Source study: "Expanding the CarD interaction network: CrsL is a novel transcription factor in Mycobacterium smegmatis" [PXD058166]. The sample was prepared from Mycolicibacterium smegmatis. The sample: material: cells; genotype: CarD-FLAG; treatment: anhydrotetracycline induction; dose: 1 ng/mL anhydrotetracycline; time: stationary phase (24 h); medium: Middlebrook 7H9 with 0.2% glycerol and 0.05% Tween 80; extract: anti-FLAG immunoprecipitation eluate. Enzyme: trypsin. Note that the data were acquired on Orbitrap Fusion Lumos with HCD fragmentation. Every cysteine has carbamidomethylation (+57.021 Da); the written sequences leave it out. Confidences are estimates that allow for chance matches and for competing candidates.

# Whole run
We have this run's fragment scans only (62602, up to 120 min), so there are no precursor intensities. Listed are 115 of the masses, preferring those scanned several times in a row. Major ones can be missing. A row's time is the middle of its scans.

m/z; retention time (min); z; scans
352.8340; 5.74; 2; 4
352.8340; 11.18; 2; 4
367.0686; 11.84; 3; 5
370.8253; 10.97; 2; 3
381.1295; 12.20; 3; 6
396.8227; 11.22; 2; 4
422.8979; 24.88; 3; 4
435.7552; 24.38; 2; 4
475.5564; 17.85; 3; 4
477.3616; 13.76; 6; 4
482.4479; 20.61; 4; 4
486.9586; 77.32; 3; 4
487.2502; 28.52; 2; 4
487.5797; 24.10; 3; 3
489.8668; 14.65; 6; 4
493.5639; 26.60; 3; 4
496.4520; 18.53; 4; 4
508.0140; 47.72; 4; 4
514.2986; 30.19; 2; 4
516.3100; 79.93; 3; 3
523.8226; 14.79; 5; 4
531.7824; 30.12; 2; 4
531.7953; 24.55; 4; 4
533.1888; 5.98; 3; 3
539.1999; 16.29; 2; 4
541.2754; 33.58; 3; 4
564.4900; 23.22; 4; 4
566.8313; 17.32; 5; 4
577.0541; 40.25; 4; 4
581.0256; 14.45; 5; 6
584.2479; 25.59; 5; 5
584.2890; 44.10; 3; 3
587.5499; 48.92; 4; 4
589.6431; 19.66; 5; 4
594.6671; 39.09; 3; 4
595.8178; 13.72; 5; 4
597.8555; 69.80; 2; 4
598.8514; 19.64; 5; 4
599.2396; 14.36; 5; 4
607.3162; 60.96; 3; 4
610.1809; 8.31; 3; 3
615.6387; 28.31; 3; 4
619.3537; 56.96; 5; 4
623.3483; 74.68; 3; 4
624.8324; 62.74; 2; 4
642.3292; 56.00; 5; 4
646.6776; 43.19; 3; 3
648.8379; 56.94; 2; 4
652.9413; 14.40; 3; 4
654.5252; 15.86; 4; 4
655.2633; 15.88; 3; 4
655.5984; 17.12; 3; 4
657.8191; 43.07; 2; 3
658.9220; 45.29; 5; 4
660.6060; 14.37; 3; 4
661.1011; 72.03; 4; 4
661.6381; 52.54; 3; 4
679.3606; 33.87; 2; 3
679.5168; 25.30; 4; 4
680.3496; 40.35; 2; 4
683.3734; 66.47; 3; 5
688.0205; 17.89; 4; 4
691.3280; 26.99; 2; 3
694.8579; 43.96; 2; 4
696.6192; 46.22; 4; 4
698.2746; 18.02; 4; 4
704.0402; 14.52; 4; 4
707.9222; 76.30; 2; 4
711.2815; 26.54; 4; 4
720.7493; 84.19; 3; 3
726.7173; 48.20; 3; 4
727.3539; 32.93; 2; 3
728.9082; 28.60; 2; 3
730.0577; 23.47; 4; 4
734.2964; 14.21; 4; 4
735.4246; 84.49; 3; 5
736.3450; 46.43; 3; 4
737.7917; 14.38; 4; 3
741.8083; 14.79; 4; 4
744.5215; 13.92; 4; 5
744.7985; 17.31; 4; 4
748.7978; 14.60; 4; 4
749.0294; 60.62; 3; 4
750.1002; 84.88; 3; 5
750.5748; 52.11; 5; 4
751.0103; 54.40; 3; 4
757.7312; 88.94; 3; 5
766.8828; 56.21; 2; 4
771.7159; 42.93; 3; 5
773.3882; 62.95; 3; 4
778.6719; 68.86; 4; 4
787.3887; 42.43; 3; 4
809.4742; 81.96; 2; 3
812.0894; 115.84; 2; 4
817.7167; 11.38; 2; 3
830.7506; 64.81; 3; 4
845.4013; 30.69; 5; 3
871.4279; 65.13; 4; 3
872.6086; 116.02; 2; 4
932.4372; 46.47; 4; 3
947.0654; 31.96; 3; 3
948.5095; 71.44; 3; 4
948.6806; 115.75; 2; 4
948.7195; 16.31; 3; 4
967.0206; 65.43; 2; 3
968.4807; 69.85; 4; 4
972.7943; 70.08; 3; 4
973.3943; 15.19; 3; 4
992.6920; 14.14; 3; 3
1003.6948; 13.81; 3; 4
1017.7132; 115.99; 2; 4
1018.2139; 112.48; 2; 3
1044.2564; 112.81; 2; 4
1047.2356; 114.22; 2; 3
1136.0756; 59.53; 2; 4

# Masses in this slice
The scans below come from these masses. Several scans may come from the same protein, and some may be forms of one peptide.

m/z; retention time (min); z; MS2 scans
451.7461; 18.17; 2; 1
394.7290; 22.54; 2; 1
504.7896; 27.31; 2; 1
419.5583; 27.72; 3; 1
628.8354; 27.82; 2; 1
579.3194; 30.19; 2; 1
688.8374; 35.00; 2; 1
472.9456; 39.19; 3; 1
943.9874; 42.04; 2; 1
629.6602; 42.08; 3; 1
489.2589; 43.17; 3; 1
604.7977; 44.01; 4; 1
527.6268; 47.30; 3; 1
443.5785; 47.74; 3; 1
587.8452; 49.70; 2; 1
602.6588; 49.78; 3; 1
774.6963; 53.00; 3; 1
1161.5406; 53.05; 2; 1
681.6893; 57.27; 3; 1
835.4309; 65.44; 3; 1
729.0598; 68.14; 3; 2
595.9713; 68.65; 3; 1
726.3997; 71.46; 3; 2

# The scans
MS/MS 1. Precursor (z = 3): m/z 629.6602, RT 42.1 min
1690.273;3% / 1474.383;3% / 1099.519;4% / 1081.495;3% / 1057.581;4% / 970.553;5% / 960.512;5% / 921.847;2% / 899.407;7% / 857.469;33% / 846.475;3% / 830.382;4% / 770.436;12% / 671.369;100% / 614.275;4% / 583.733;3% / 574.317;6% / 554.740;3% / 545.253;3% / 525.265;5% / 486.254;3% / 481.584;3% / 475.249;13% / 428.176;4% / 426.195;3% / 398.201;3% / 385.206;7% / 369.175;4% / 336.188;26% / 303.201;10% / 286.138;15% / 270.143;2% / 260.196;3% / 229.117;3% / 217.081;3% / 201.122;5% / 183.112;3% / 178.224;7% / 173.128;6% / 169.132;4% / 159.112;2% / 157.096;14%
Possible peptides: {"GVEVTDTGASISVPVGDGVK": "high"}
Source protein: ATP synthase subunit beta (atpD, A0R200)
Identified fragments:
157.096  b2
173.128  internal VT-28
183.112  internal VT-18
201.122  internal VT
217.081  internal TD
229.117  internal VE
286.138  b3
303.201  y3
336.188  y7(2+)
369.175  internal PVGD
385.206  b4
426.195  internal PVGDG
475.249  y5
486.254  b5
525.265  internal PVGDGV
574.317  y6
671.369  y7
770.436  y8
830.382  b9
857.469  y9
899.407  b10-18
970.553  y10
1057.581  y11
1099.519  b12-18

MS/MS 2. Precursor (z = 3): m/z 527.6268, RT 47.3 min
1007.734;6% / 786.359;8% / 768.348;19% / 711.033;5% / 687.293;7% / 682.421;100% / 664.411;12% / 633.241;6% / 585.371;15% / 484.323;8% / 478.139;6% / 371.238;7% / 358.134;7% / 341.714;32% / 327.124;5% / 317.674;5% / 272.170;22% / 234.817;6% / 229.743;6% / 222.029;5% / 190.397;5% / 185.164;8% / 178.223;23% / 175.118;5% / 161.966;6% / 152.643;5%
Possible peptides: {"ETVQDNVLPTIVPR": "high"}
Source protein: ATP-dependent Clp protease ATP-binding subunit ClpX (clpX, A0R196)
Identified fragments:
175.118  y1
272.170  y2
341.714  y6(2+)
358.134  internal QDN
371.238  y3
484.323  y4
585.371  y5
664.411  y6-18
682.421  y6
687.293  b6
768.348  b7-18
786.359  b7

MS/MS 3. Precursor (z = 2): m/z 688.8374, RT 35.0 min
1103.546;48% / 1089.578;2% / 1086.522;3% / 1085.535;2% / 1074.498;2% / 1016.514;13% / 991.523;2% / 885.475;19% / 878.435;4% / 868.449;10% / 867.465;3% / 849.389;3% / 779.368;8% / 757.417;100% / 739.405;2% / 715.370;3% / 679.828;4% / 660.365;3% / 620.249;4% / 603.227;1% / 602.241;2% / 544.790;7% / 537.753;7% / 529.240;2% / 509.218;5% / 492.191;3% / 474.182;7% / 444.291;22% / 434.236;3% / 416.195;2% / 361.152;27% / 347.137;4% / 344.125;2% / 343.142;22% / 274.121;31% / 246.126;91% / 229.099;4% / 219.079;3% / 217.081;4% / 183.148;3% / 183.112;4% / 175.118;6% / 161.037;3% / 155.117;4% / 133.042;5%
Possible peptides: {"CISMQPTDGLVR": "high"}
Source protein: ATP synthase subunit beta (atpD, A0R200)
Identified fragments:
133.042  a1
175.118  y1
217.081  internal TD
219.079  internal SM
246.126  a2
274.121  b2
343.142  b3-18
347.137  internal SMQ
361.152  b3
434.236  y8-18(2+)
444.291  y4
474.182  b4-18
492.191  b4
602.241  b5-18
603.227  b5-17
620.249  b5
660.365  y6
679.828  prec-18(2+)
739.405  y7-18
757.417  y7
867.465  y8-18
868.449  y8-17
885.475  y8
1016.514  y9
1085.535  y10-18
1086.522  y10-17
1103.546  y10

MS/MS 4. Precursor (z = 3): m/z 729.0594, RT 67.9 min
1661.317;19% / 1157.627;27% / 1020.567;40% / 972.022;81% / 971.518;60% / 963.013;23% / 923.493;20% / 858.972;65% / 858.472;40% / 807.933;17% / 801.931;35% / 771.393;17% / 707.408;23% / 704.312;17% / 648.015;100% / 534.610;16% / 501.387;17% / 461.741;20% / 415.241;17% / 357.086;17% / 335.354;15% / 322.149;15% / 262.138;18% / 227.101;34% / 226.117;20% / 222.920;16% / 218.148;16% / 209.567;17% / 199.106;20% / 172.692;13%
Possible peptides: {"GSVPELFNALHAEITFGALAK": "fairly high"}
Source protein: ATP synthase subunit beta (atpD, A0R200)
Identified fragments:
218.148  y2
226.117  b3-18
648.015  y18(3+)
707.408  y7
801.931  y15(2+)
858.472  y16(2+)
858.972  y16(2+) iso1
963.013  y18-17(2+)
971.518  y18(2+)
972.022  y18(2+) iso1
1020.567  y10
1157.627  y11

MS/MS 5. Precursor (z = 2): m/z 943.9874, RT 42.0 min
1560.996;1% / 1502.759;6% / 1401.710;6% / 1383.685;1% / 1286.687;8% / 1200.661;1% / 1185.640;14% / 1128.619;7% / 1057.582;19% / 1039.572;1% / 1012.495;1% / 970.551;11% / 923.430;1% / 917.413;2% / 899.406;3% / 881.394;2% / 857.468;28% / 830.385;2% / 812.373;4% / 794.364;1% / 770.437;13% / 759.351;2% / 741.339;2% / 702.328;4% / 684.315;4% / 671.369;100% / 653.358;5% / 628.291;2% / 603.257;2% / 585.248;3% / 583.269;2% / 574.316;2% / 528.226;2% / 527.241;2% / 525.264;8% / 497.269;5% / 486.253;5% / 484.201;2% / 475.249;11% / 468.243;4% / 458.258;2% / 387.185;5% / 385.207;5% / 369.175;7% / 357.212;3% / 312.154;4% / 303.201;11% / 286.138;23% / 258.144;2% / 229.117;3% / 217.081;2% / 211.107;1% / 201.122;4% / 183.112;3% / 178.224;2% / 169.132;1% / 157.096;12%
The same neutral mass as scan 1, at another charge and at about the same time. Shared peaks include scan 1's y3, y5, y6, y7, y8, y9, y10 and y11.
Possible peptides: {"GVEVTDTGASISVPVGDGVK": "high"}
Source protein: ATP synthase subunit beta (atpD, A0R200)
Identified fragments:
157.096  b2
183.112  internal VT-18
201.122  internal VT
211.107  internal VE-18
217.081  internal TD
229.117  internal VE
258.144  a3
286.138  b3
303.201  y3
357.212  a4
369.175  internal PVGD
385.207  b4
458.258  a5
468.243  b5-18
475.249  y5
486.253  b5
525.264  internal PVGDGV
574.316  y6
583.269  b6-18
653.358  y7-18
671.369  y7
684.315  b7-18
702.328  b7
741.339  b8-18
759.351  b8
770.437  y8
812.373  b9-18
830.385  b9
857.468  y9
899.406  b10-18
917.413  b10
970.551  y10
1012.495  b11-18
1039.572  y11-18
1057.582  y11
1128.619  y12
1185.640  y13
1286.687  y14
1401.710  y15
1502.759  y16

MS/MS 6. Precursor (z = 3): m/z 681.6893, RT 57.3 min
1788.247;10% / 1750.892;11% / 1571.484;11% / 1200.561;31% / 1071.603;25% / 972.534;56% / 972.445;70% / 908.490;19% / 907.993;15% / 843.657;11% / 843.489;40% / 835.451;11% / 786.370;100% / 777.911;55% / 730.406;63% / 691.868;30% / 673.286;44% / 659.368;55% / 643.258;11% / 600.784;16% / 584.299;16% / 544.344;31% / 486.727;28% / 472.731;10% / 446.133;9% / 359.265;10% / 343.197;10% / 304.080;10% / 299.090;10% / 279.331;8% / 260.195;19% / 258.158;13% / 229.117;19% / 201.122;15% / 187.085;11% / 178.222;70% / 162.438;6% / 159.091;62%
Possible peptides: {"TREGNDLWVELADANVLK": "high"}
Source protein: ATP synthase subunit beta (atpD, A0R200)
Identified fragments:
159.091  W immonium
201.122  internal DL-28
229.117  internal DL
258.158  b2
260.195  y2
359.265  y3
486.727  b8(2+)
544.344  y5
600.784  b10(2+)
659.368  y6
673.286  b6
730.406  y7
786.370  b7
843.489  y8
972.445  b8
972.534  y9
1071.603  y10
1200.561  b10

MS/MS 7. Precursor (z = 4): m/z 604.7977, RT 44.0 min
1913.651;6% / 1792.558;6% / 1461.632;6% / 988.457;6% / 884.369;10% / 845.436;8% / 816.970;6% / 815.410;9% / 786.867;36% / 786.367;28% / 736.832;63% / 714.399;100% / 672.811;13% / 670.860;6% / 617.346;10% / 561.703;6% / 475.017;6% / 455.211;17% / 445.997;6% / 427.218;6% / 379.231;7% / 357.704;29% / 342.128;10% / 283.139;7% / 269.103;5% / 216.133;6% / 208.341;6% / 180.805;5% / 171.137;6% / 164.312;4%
Possible peptides: {"SKAEIDTQDHFAEVMPEDLIK": "fairly high"}
Source protein: ATP-dependent Clp protease ATP-binding subunit ClpX (clpX, A0R196)
Identified fragments:
216.133  b2
342.128  internal PED
357.704  y6(2+)
455.211  internal PEDL
617.346  y5
714.399  y6
736.832  b13(2+)
786.367  b14(2+)
786.867  b14(2+) iso1
845.436  y7
988.457  b9

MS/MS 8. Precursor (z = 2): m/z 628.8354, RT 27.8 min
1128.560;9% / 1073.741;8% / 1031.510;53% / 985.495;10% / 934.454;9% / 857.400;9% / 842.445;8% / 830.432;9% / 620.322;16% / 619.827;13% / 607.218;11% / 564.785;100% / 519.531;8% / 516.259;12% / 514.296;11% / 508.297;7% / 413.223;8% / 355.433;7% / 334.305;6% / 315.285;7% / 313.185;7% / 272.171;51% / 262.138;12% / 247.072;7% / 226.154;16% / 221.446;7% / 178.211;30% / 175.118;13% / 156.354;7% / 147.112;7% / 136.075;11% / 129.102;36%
Possible peptides: {"KPPAFSDLEPR": "high"}
Source protein: ATP synthase subunit beta (atpD, A0R200)
Identified fragments:
175.118  y1
226.154  b2
272.171  y2
514.296  y4
516.259  y9(2+)
564.785  y10(2+)
619.827  prec-18(2+)
620.322  prec-17(2+)
934.454  y8
985.495  b9
1031.510  y9
1128.560  y10

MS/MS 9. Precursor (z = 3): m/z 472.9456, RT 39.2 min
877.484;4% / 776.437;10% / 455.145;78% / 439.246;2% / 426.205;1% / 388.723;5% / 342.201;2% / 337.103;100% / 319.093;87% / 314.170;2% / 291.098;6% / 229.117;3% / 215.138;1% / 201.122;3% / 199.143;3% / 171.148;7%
Possible peptides: {"VVDLLTPYVRGGK": "fairly high"}
Source protein: ATP synthase subunit beta (atpD, A0R200)
Identified fragments:
171.148  a2
199.143  b2
314.170  b3
388.723  y7(2+)
439.246  y8(2+)
776.437  y7
877.484  y8

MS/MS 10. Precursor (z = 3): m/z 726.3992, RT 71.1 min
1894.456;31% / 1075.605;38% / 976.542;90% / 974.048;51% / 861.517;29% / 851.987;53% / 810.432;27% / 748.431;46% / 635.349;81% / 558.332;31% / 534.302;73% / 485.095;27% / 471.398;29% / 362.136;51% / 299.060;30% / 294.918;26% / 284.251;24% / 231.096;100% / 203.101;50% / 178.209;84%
Possible peptides: {"TEMLETGLKVVDLLTPYVR": "high"}
Source protein: ATP synthase subunit beta (atpD, A0R200)
Identified fragments:
203.101  a2
231.096  b2
362.136  b3
534.302  y4
635.349  y5
748.431  y6
851.987  y15(2+)
861.517  y7
974.048  y17(2+)
976.542  y8
1075.605  y9

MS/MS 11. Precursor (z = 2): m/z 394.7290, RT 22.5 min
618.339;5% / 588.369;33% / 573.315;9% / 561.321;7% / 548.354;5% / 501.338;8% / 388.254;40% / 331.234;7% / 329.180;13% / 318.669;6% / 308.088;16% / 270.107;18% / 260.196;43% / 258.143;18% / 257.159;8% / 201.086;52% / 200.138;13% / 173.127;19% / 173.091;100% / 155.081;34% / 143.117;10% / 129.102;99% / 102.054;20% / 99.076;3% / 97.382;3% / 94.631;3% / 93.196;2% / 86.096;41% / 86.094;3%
Possible peptides: {"AESLGAKL": "fairly high"}
Source protein: ATP synthase subunit beta (atpD, A0R200)
Identified fragments:
86.096  L/I immonium
102.054  E immonium
173.091  a2
200.138  internal AK
201.086  b2
257.159  internal GAK
258.143  internal SLG
260.196  y2
270.107  b3-18
329.180  b7(2+)
331.234  y3
388.254  y4
501.338  y5
588.369  y6

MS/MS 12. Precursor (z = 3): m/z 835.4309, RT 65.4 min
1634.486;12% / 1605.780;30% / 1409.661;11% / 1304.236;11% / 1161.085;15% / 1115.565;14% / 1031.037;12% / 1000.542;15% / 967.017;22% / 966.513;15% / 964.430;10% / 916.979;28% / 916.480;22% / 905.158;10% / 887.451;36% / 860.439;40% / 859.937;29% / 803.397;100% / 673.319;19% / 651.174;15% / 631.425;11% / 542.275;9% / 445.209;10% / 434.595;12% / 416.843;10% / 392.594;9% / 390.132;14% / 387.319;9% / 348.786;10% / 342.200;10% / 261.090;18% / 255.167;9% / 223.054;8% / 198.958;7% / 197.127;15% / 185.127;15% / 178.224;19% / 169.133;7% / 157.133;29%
Possible peptides: {"AIMEEVLLPVMYDIPSRDDVAK": "fairly high"}
Source protein: ATP-dependent Clp protease ATP-binding subunit ClpX (clpX, A0R196)
Identified fragments:
157.133  a2
169.133  internal PV-28
185.127  b2
197.127  internal PV
261.090  internal ME
342.200  internal EVL
390.132  internal MEE
445.209  b4
673.319  b6
803.397  y14(2+)
859.937  y15(2+)
860.439  y15(2+) iso1
887.451  y8
916.480  y16(2+)
916.979  y16(2+) iso1
1000.542  y9
1115.565  y10
1409.661  y12
1605.780  y14

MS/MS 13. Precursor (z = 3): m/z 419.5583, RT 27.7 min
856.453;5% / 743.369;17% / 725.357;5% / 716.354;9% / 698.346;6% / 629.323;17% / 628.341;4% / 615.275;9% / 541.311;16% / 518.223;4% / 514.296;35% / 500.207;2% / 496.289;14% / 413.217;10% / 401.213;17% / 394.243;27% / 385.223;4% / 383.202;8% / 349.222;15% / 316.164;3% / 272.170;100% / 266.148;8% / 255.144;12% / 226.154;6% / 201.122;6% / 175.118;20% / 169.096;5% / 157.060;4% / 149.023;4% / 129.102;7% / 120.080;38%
The same neutral mass as scan 8, in a different charge state and at about the same time. The peaks in common include that scan's b2, y1, y2 and y4.
Possible peptides: {"KPPAFSDLEPR": "high"}
Source protein: ATP synthase subunit beta (atpD, A0R200)
Identified fragments:
120.080  F immonium
169.096  internal PA
175.118  y1
226.154  b2
255.144  y2-17
266.148  internal PPA
272.170  y2
316.164  internal PAF
383.202  y3-18
394.243  b4
401.213  y3
413.217  internal PPAF
496.289  y4-18
514.296  y4
518.223  internal PAFSD
541.311  b5
615.275  internal PPAFSD
628.341  b6
629.323  y5
698.346  y6-18
716.354  y6
725.357  b7-18
743.369  b7
856.453  b8

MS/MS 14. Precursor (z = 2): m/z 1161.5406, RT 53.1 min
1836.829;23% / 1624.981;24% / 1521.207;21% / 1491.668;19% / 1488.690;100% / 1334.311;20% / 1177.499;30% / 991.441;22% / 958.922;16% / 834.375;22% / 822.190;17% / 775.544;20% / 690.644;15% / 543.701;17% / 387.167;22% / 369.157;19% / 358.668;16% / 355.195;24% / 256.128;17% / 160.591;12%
Possible peptides: {"MPSAVGYQPTLADEMGELQER": "fairly high"}
Source protein: ATP synthase subunit beta (atpD, A0R200)
Identified fragments:
256.128  internal PSA
355.195  internal PSAV
369.157  b4-18
387.167  b4
834.375  b8
991.441  y8
1177.499  y10
1488.690  y13
1836.829  y16

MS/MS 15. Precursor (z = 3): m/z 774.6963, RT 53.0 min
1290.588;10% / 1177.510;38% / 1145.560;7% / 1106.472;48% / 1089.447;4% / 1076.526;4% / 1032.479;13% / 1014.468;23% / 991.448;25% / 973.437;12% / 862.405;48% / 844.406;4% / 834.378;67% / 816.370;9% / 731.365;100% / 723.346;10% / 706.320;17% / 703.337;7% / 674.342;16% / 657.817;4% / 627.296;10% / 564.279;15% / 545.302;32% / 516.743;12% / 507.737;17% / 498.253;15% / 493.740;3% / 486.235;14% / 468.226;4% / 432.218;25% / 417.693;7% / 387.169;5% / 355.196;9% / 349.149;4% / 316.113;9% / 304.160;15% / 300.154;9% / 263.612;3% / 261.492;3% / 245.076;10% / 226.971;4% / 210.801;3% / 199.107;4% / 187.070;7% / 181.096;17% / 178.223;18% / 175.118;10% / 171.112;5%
The same neutral mass as scan 14, at another charge and at about the same time. Shared peaks include that scan's b4, b8, y8 and y10.
Possible peptides: {"MPSAVGYQPTLADEMGELQER": "high"}
Source protein: ATP synthase subunit beta (atpD, A0R200)
Identified fragments:
171.112  internal AV
175.118  y1
181.096  internal PT-18
187.070  internal AD
199.107  internal PT
245.076  internal DE
300.154  internal LAD
304.160  y2
316.113  internal ADE
349.149  internal GYQ
355.196  internal PSAV
387.169  b4
432.218  y3
468.226  b5-18
486.235  b5
498.253  internal PTLAD
545.302  y4
627.296  internal PTLADE
674.342  y5
706.320  b7
731.365  y6
816.370  b8-18
834.378  b8
862.405  y7
973.437  y8-18
991.448  y8
1014.468  b10-18
1032.479  b10
1089.447  y9-17
1106.472  y9
1145.560  b11
1177.510  y10
1290.588  y11

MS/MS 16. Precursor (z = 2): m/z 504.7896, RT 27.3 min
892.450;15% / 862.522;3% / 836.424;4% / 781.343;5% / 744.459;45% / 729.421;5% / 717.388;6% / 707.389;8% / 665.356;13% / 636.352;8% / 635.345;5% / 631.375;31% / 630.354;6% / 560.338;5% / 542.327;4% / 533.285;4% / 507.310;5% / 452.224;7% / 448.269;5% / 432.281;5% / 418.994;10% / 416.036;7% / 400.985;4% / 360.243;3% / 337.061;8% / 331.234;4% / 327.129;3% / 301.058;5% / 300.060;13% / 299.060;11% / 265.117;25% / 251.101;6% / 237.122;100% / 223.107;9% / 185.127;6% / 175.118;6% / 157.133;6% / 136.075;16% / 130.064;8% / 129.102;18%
Possible peptides: {"TYLAQTLAK": "high"}
Source protein: ATP-dependent Clp protease ATP-binding subunit ClpX (clpX, A0R196)
Identified fragments:
129.102  y1-18
136.075  Y immonium
157.133  internal LA-28
185.127  internal LA
237.122  a2
265.117  b2
331.234  y3
432.281  y4
542.327  y5-18
560.338  y5
631.375  y6
744.459  y7

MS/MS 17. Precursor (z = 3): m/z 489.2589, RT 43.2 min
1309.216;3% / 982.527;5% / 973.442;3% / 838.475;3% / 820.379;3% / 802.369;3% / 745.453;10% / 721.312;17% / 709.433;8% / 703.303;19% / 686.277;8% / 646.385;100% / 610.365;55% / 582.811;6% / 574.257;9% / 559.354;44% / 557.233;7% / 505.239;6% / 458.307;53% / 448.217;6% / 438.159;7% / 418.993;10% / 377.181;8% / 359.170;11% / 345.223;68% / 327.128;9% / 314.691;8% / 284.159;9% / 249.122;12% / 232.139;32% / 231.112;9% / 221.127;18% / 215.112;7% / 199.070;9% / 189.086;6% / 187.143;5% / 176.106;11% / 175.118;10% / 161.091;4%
Possible peptides: {"FTQAGSEVSTLLGR": "high"}
Source protein: ATP synthase subunit beta (atpD, A0R200)
Identified fragments:
161.091  internal ST-28
175.118  y1
189.086  internal ST
215.112  y2-17
221.127  a2
231.112  b2-18
232.139  y2
249.122  b2
314.691  y6-18(2+)
345.223  y3
359.170  b3-18
377.181  b3
448.217  b4
458.307  y4
505.239  b5
559.354  y5
574.257  b6-18
646.385  y6
703.303  b7-18
721.312  b7
745.453  y7
802.369  b8-18
820.379  b8

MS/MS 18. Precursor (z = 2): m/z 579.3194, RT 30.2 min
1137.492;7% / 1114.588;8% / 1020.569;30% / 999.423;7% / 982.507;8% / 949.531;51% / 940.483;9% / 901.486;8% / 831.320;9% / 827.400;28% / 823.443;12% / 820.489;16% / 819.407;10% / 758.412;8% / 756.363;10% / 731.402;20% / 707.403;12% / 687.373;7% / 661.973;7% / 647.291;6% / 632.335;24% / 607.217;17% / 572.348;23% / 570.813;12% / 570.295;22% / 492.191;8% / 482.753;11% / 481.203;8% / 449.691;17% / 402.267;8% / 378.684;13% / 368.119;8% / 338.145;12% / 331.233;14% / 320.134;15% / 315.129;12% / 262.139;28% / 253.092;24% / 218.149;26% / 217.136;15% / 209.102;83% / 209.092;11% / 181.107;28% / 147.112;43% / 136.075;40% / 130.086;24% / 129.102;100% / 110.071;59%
Compared with scan 4, the neutral mass is about 1027.53 Da lighter. The peaks in common include that scan's y2, y7 and y10.
Possible peptides: {"HAEITFGALAK": "high"}
Source protein: ATP synthase subunit beta (atpD, A0R200)
Identified fragments:
110.071  H immonium
129.102  y1-18
130.086  y1-17
147.112  y1
181.107  a2
209.102  b2
218.149  y2
320.134  b3-18
331.233  y3
338.145  b3
378.684  b7(2+)
402.267  y4
707.403  y7
756.363  b7
820.489  y8
827.400  b8
940.483  b9
949.531  y9
1020.569  y10

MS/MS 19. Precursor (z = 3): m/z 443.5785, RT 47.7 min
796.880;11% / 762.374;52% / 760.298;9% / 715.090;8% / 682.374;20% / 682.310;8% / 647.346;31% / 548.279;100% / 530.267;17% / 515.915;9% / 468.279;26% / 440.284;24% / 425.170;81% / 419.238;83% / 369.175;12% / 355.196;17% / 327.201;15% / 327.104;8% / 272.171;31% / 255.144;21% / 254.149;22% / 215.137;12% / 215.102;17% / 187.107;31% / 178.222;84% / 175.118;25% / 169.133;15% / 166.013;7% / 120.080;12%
Possible peptides: {"ITGPVVDVEFPR": "high"}
Source protein: ATP synthase subunit beta (atpD, A0R200)
Identified fragments:
120.080  F immonium
175.118  y1
187.107  internal VD-28
215.102  internal VD
215.137  b2
254.149  b3-18
255.144  y2-17
272.171  y2
355.196  internal TGPV
419.238  y3
440.284  a5
468.279  b5
530.267  y4-18
548.279  y4
647.346  y5
682.374  b7
762.374  y6

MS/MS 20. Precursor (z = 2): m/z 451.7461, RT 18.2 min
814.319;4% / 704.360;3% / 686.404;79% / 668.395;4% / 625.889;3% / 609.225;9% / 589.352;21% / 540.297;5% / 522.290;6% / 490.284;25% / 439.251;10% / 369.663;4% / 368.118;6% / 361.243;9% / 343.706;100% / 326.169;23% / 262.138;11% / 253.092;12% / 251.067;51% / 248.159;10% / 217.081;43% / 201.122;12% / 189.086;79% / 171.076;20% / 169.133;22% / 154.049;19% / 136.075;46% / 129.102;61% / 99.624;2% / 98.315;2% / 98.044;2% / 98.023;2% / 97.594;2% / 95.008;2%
Possible peptides: {"SEPVELTK": "high"}
Source protein: ATP-dependent Clp protease ATP-binding subunit ClpX (clpX, A0R196)
Identified fragments:
129.102  y1-18
189.086  a2
217.081  b2
248.159  y2
326.169  internal EPV
343.706  y6(2+)
361.243  y3
439.251  internal PVEL
490.284  y4
540.297  internal PVELT
589.352  y5
668.395  y6-18
686.404  y6

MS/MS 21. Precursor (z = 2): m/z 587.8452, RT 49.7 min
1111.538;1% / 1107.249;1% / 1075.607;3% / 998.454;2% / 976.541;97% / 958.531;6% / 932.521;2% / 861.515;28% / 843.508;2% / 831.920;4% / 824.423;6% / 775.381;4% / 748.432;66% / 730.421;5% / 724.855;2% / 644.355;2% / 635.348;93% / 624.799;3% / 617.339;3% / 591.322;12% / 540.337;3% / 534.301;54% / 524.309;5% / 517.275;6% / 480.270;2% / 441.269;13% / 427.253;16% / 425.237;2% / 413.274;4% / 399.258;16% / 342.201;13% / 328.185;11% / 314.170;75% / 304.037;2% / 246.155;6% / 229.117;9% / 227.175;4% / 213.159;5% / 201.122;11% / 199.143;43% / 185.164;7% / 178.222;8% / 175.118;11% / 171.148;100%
Relative to scan 9, the neutral mass is about 242.14 Da lighter. The peaks in common include scan 9's b2 and b3. Shifted by that mass: that scan's y7 to 534.301 (y4 here), y8 to 635.348 (y5 here).
Possible peptides: {"VVDLLTPYVR": "high"}
Source protein: ATP synthase subunit beta (atpD, A0R200)
Identified fragments:
171.148  a2
175.118  y1
199.143  b2
201.122  internal DL-28
227.175  internal LL
229.117  internal DL
314.170  b3
328.185  internal VDL
342.201  internal DLL
399.258  a4
427.253  b4
441.269  internal VDLL
517.275  y4-17
534.301  y4
540.337  b5
617.339  y5-18
635.348  y5
730.421  y6-18
748.432  y6
843.508  y7-18
861.515  y7
958.531  y8-18
976.541  y8
1075.607  y9

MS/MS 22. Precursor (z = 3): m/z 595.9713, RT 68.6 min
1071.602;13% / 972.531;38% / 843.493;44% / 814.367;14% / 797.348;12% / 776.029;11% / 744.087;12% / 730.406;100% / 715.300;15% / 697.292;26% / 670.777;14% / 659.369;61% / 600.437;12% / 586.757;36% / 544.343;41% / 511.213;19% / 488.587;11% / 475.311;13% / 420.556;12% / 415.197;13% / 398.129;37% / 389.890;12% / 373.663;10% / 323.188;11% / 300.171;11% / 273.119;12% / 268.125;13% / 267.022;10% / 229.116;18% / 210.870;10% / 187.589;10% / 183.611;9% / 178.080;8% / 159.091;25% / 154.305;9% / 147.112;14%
Against scan 6, this peptide measures about 257.15 Da lighter. The peaks in common include that scan's y5, y6, y7, y8, y9 and y10. Shifted by that mass: that scan's b8 to 715.300 (b6 here).
Possible peptides: {"EGNDLWVELADANVLK": "fairly high"}
Source protein: ATP synthase subunit beta (atpD, A0R200)
Identified fragments:
147.112  y1
159.091  W immonium
229.116  internal DL
273.119  a3
300.171  internal LW
398.129  b4-18
415.197  internal DLW
511.213  b5-18
544.343  y5
659.369  y6
697.292  b6-18
715.300  b6
730.406  y7
797.348  b7-17
814.367  b7
843.493  y8
972.531  y9
1071.602  y10

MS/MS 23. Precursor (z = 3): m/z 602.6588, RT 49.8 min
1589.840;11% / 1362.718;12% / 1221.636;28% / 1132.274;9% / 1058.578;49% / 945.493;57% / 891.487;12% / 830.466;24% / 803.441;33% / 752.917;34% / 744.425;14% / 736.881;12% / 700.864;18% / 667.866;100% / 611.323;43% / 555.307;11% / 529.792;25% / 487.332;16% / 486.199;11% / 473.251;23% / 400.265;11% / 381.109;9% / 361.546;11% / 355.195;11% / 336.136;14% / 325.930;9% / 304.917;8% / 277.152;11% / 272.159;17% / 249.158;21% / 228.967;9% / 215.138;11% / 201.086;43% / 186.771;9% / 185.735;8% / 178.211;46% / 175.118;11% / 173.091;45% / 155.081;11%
Possible peptides: {"AETGIIYIDEVDKIAR": "high"}
Source protein: ATP-dependent Clp protease ATP-binding subunit ClpX (clpX, A0R196)
Identified fragments:
173.091  a2
175.118  y1
201.086  b2
249.158  internal IY-28
272.159  internal TGI
277.152  internal IY
473.251  y8(2+)
487.332  y4
529.792  y9(2+)
611.323  y10(2+)
667.866  y11(2+)
752.917  y13(2+)
803.441  y14(2+)
830.466  y7
945.493  y8
1058.578  y9
1221.636  y10

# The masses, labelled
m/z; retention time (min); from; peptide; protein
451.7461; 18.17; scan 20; SEPVELTK; clpX
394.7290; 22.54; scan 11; AESLGAKL; atpD
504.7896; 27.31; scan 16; TYLAQTLAK; clpX
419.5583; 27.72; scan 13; KPPAFSDLEPR; atpD
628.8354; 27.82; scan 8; KPPAFSDLEPR; atpD
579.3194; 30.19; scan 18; HAEITFGALAK; atpD
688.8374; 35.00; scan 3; CISMQPTDGLVR; atpD
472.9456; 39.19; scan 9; VVDLLTPYVRGGK; atpD
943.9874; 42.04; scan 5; GVEVTDTGASISVPVGDGVK; atpD
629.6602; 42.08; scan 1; GVEVTDTGASISVPVGDGVK; atpD
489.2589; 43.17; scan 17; FTQAGSEVSTLLGR; atpD
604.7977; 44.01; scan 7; SKAEIDTQDHFAEVMPEDLIK; clpX
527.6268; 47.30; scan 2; ETVQDNVLPTIVPR; clpX
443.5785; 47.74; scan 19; ITGPVVDVEFPR; atpD
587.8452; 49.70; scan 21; VVDLLTPYVR; atpD
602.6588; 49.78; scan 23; AETGIIYIDEVDKIAR; clpX
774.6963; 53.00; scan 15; MPSAVGYQPTLADEMGELQER; atpD
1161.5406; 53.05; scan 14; MPSAVGYQPTLADEMGELQER; atpD
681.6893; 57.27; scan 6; TREGNDLWVELADANVLK; atpD
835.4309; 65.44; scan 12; AIMEEVLLPVMYDIPSRDDVAK; clpX
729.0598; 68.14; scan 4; GSVPELFNALHAEITFGALAK; atpD
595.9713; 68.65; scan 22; EGNDLWVELADANVLK; atpD
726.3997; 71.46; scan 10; TEMLETGLKVVDLLTPYVR; atpD

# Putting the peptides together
- Scans 1, 3, 4, 5, 6, 8, 9, 10, 11, 13, 14, 15, 17, 18, 19, 21 and 22: 14 peptides of ATP synthase subunit beta (atpD, A0R200). These scans cover residues 15-47, 64-95, 123-155, 194-211, 259-293 and 468-475 of its 475 residues.
- Scans 2, 7, 12, 16, 20 and 23: 6 peptides of ATP-dependent Clp protease ATP-binding subunit ClpX (clpX, A0R196). These scans cover residues 107-114, 128-136, 178-193, 277-297, 374-395 and 401-414 of its 426 residues.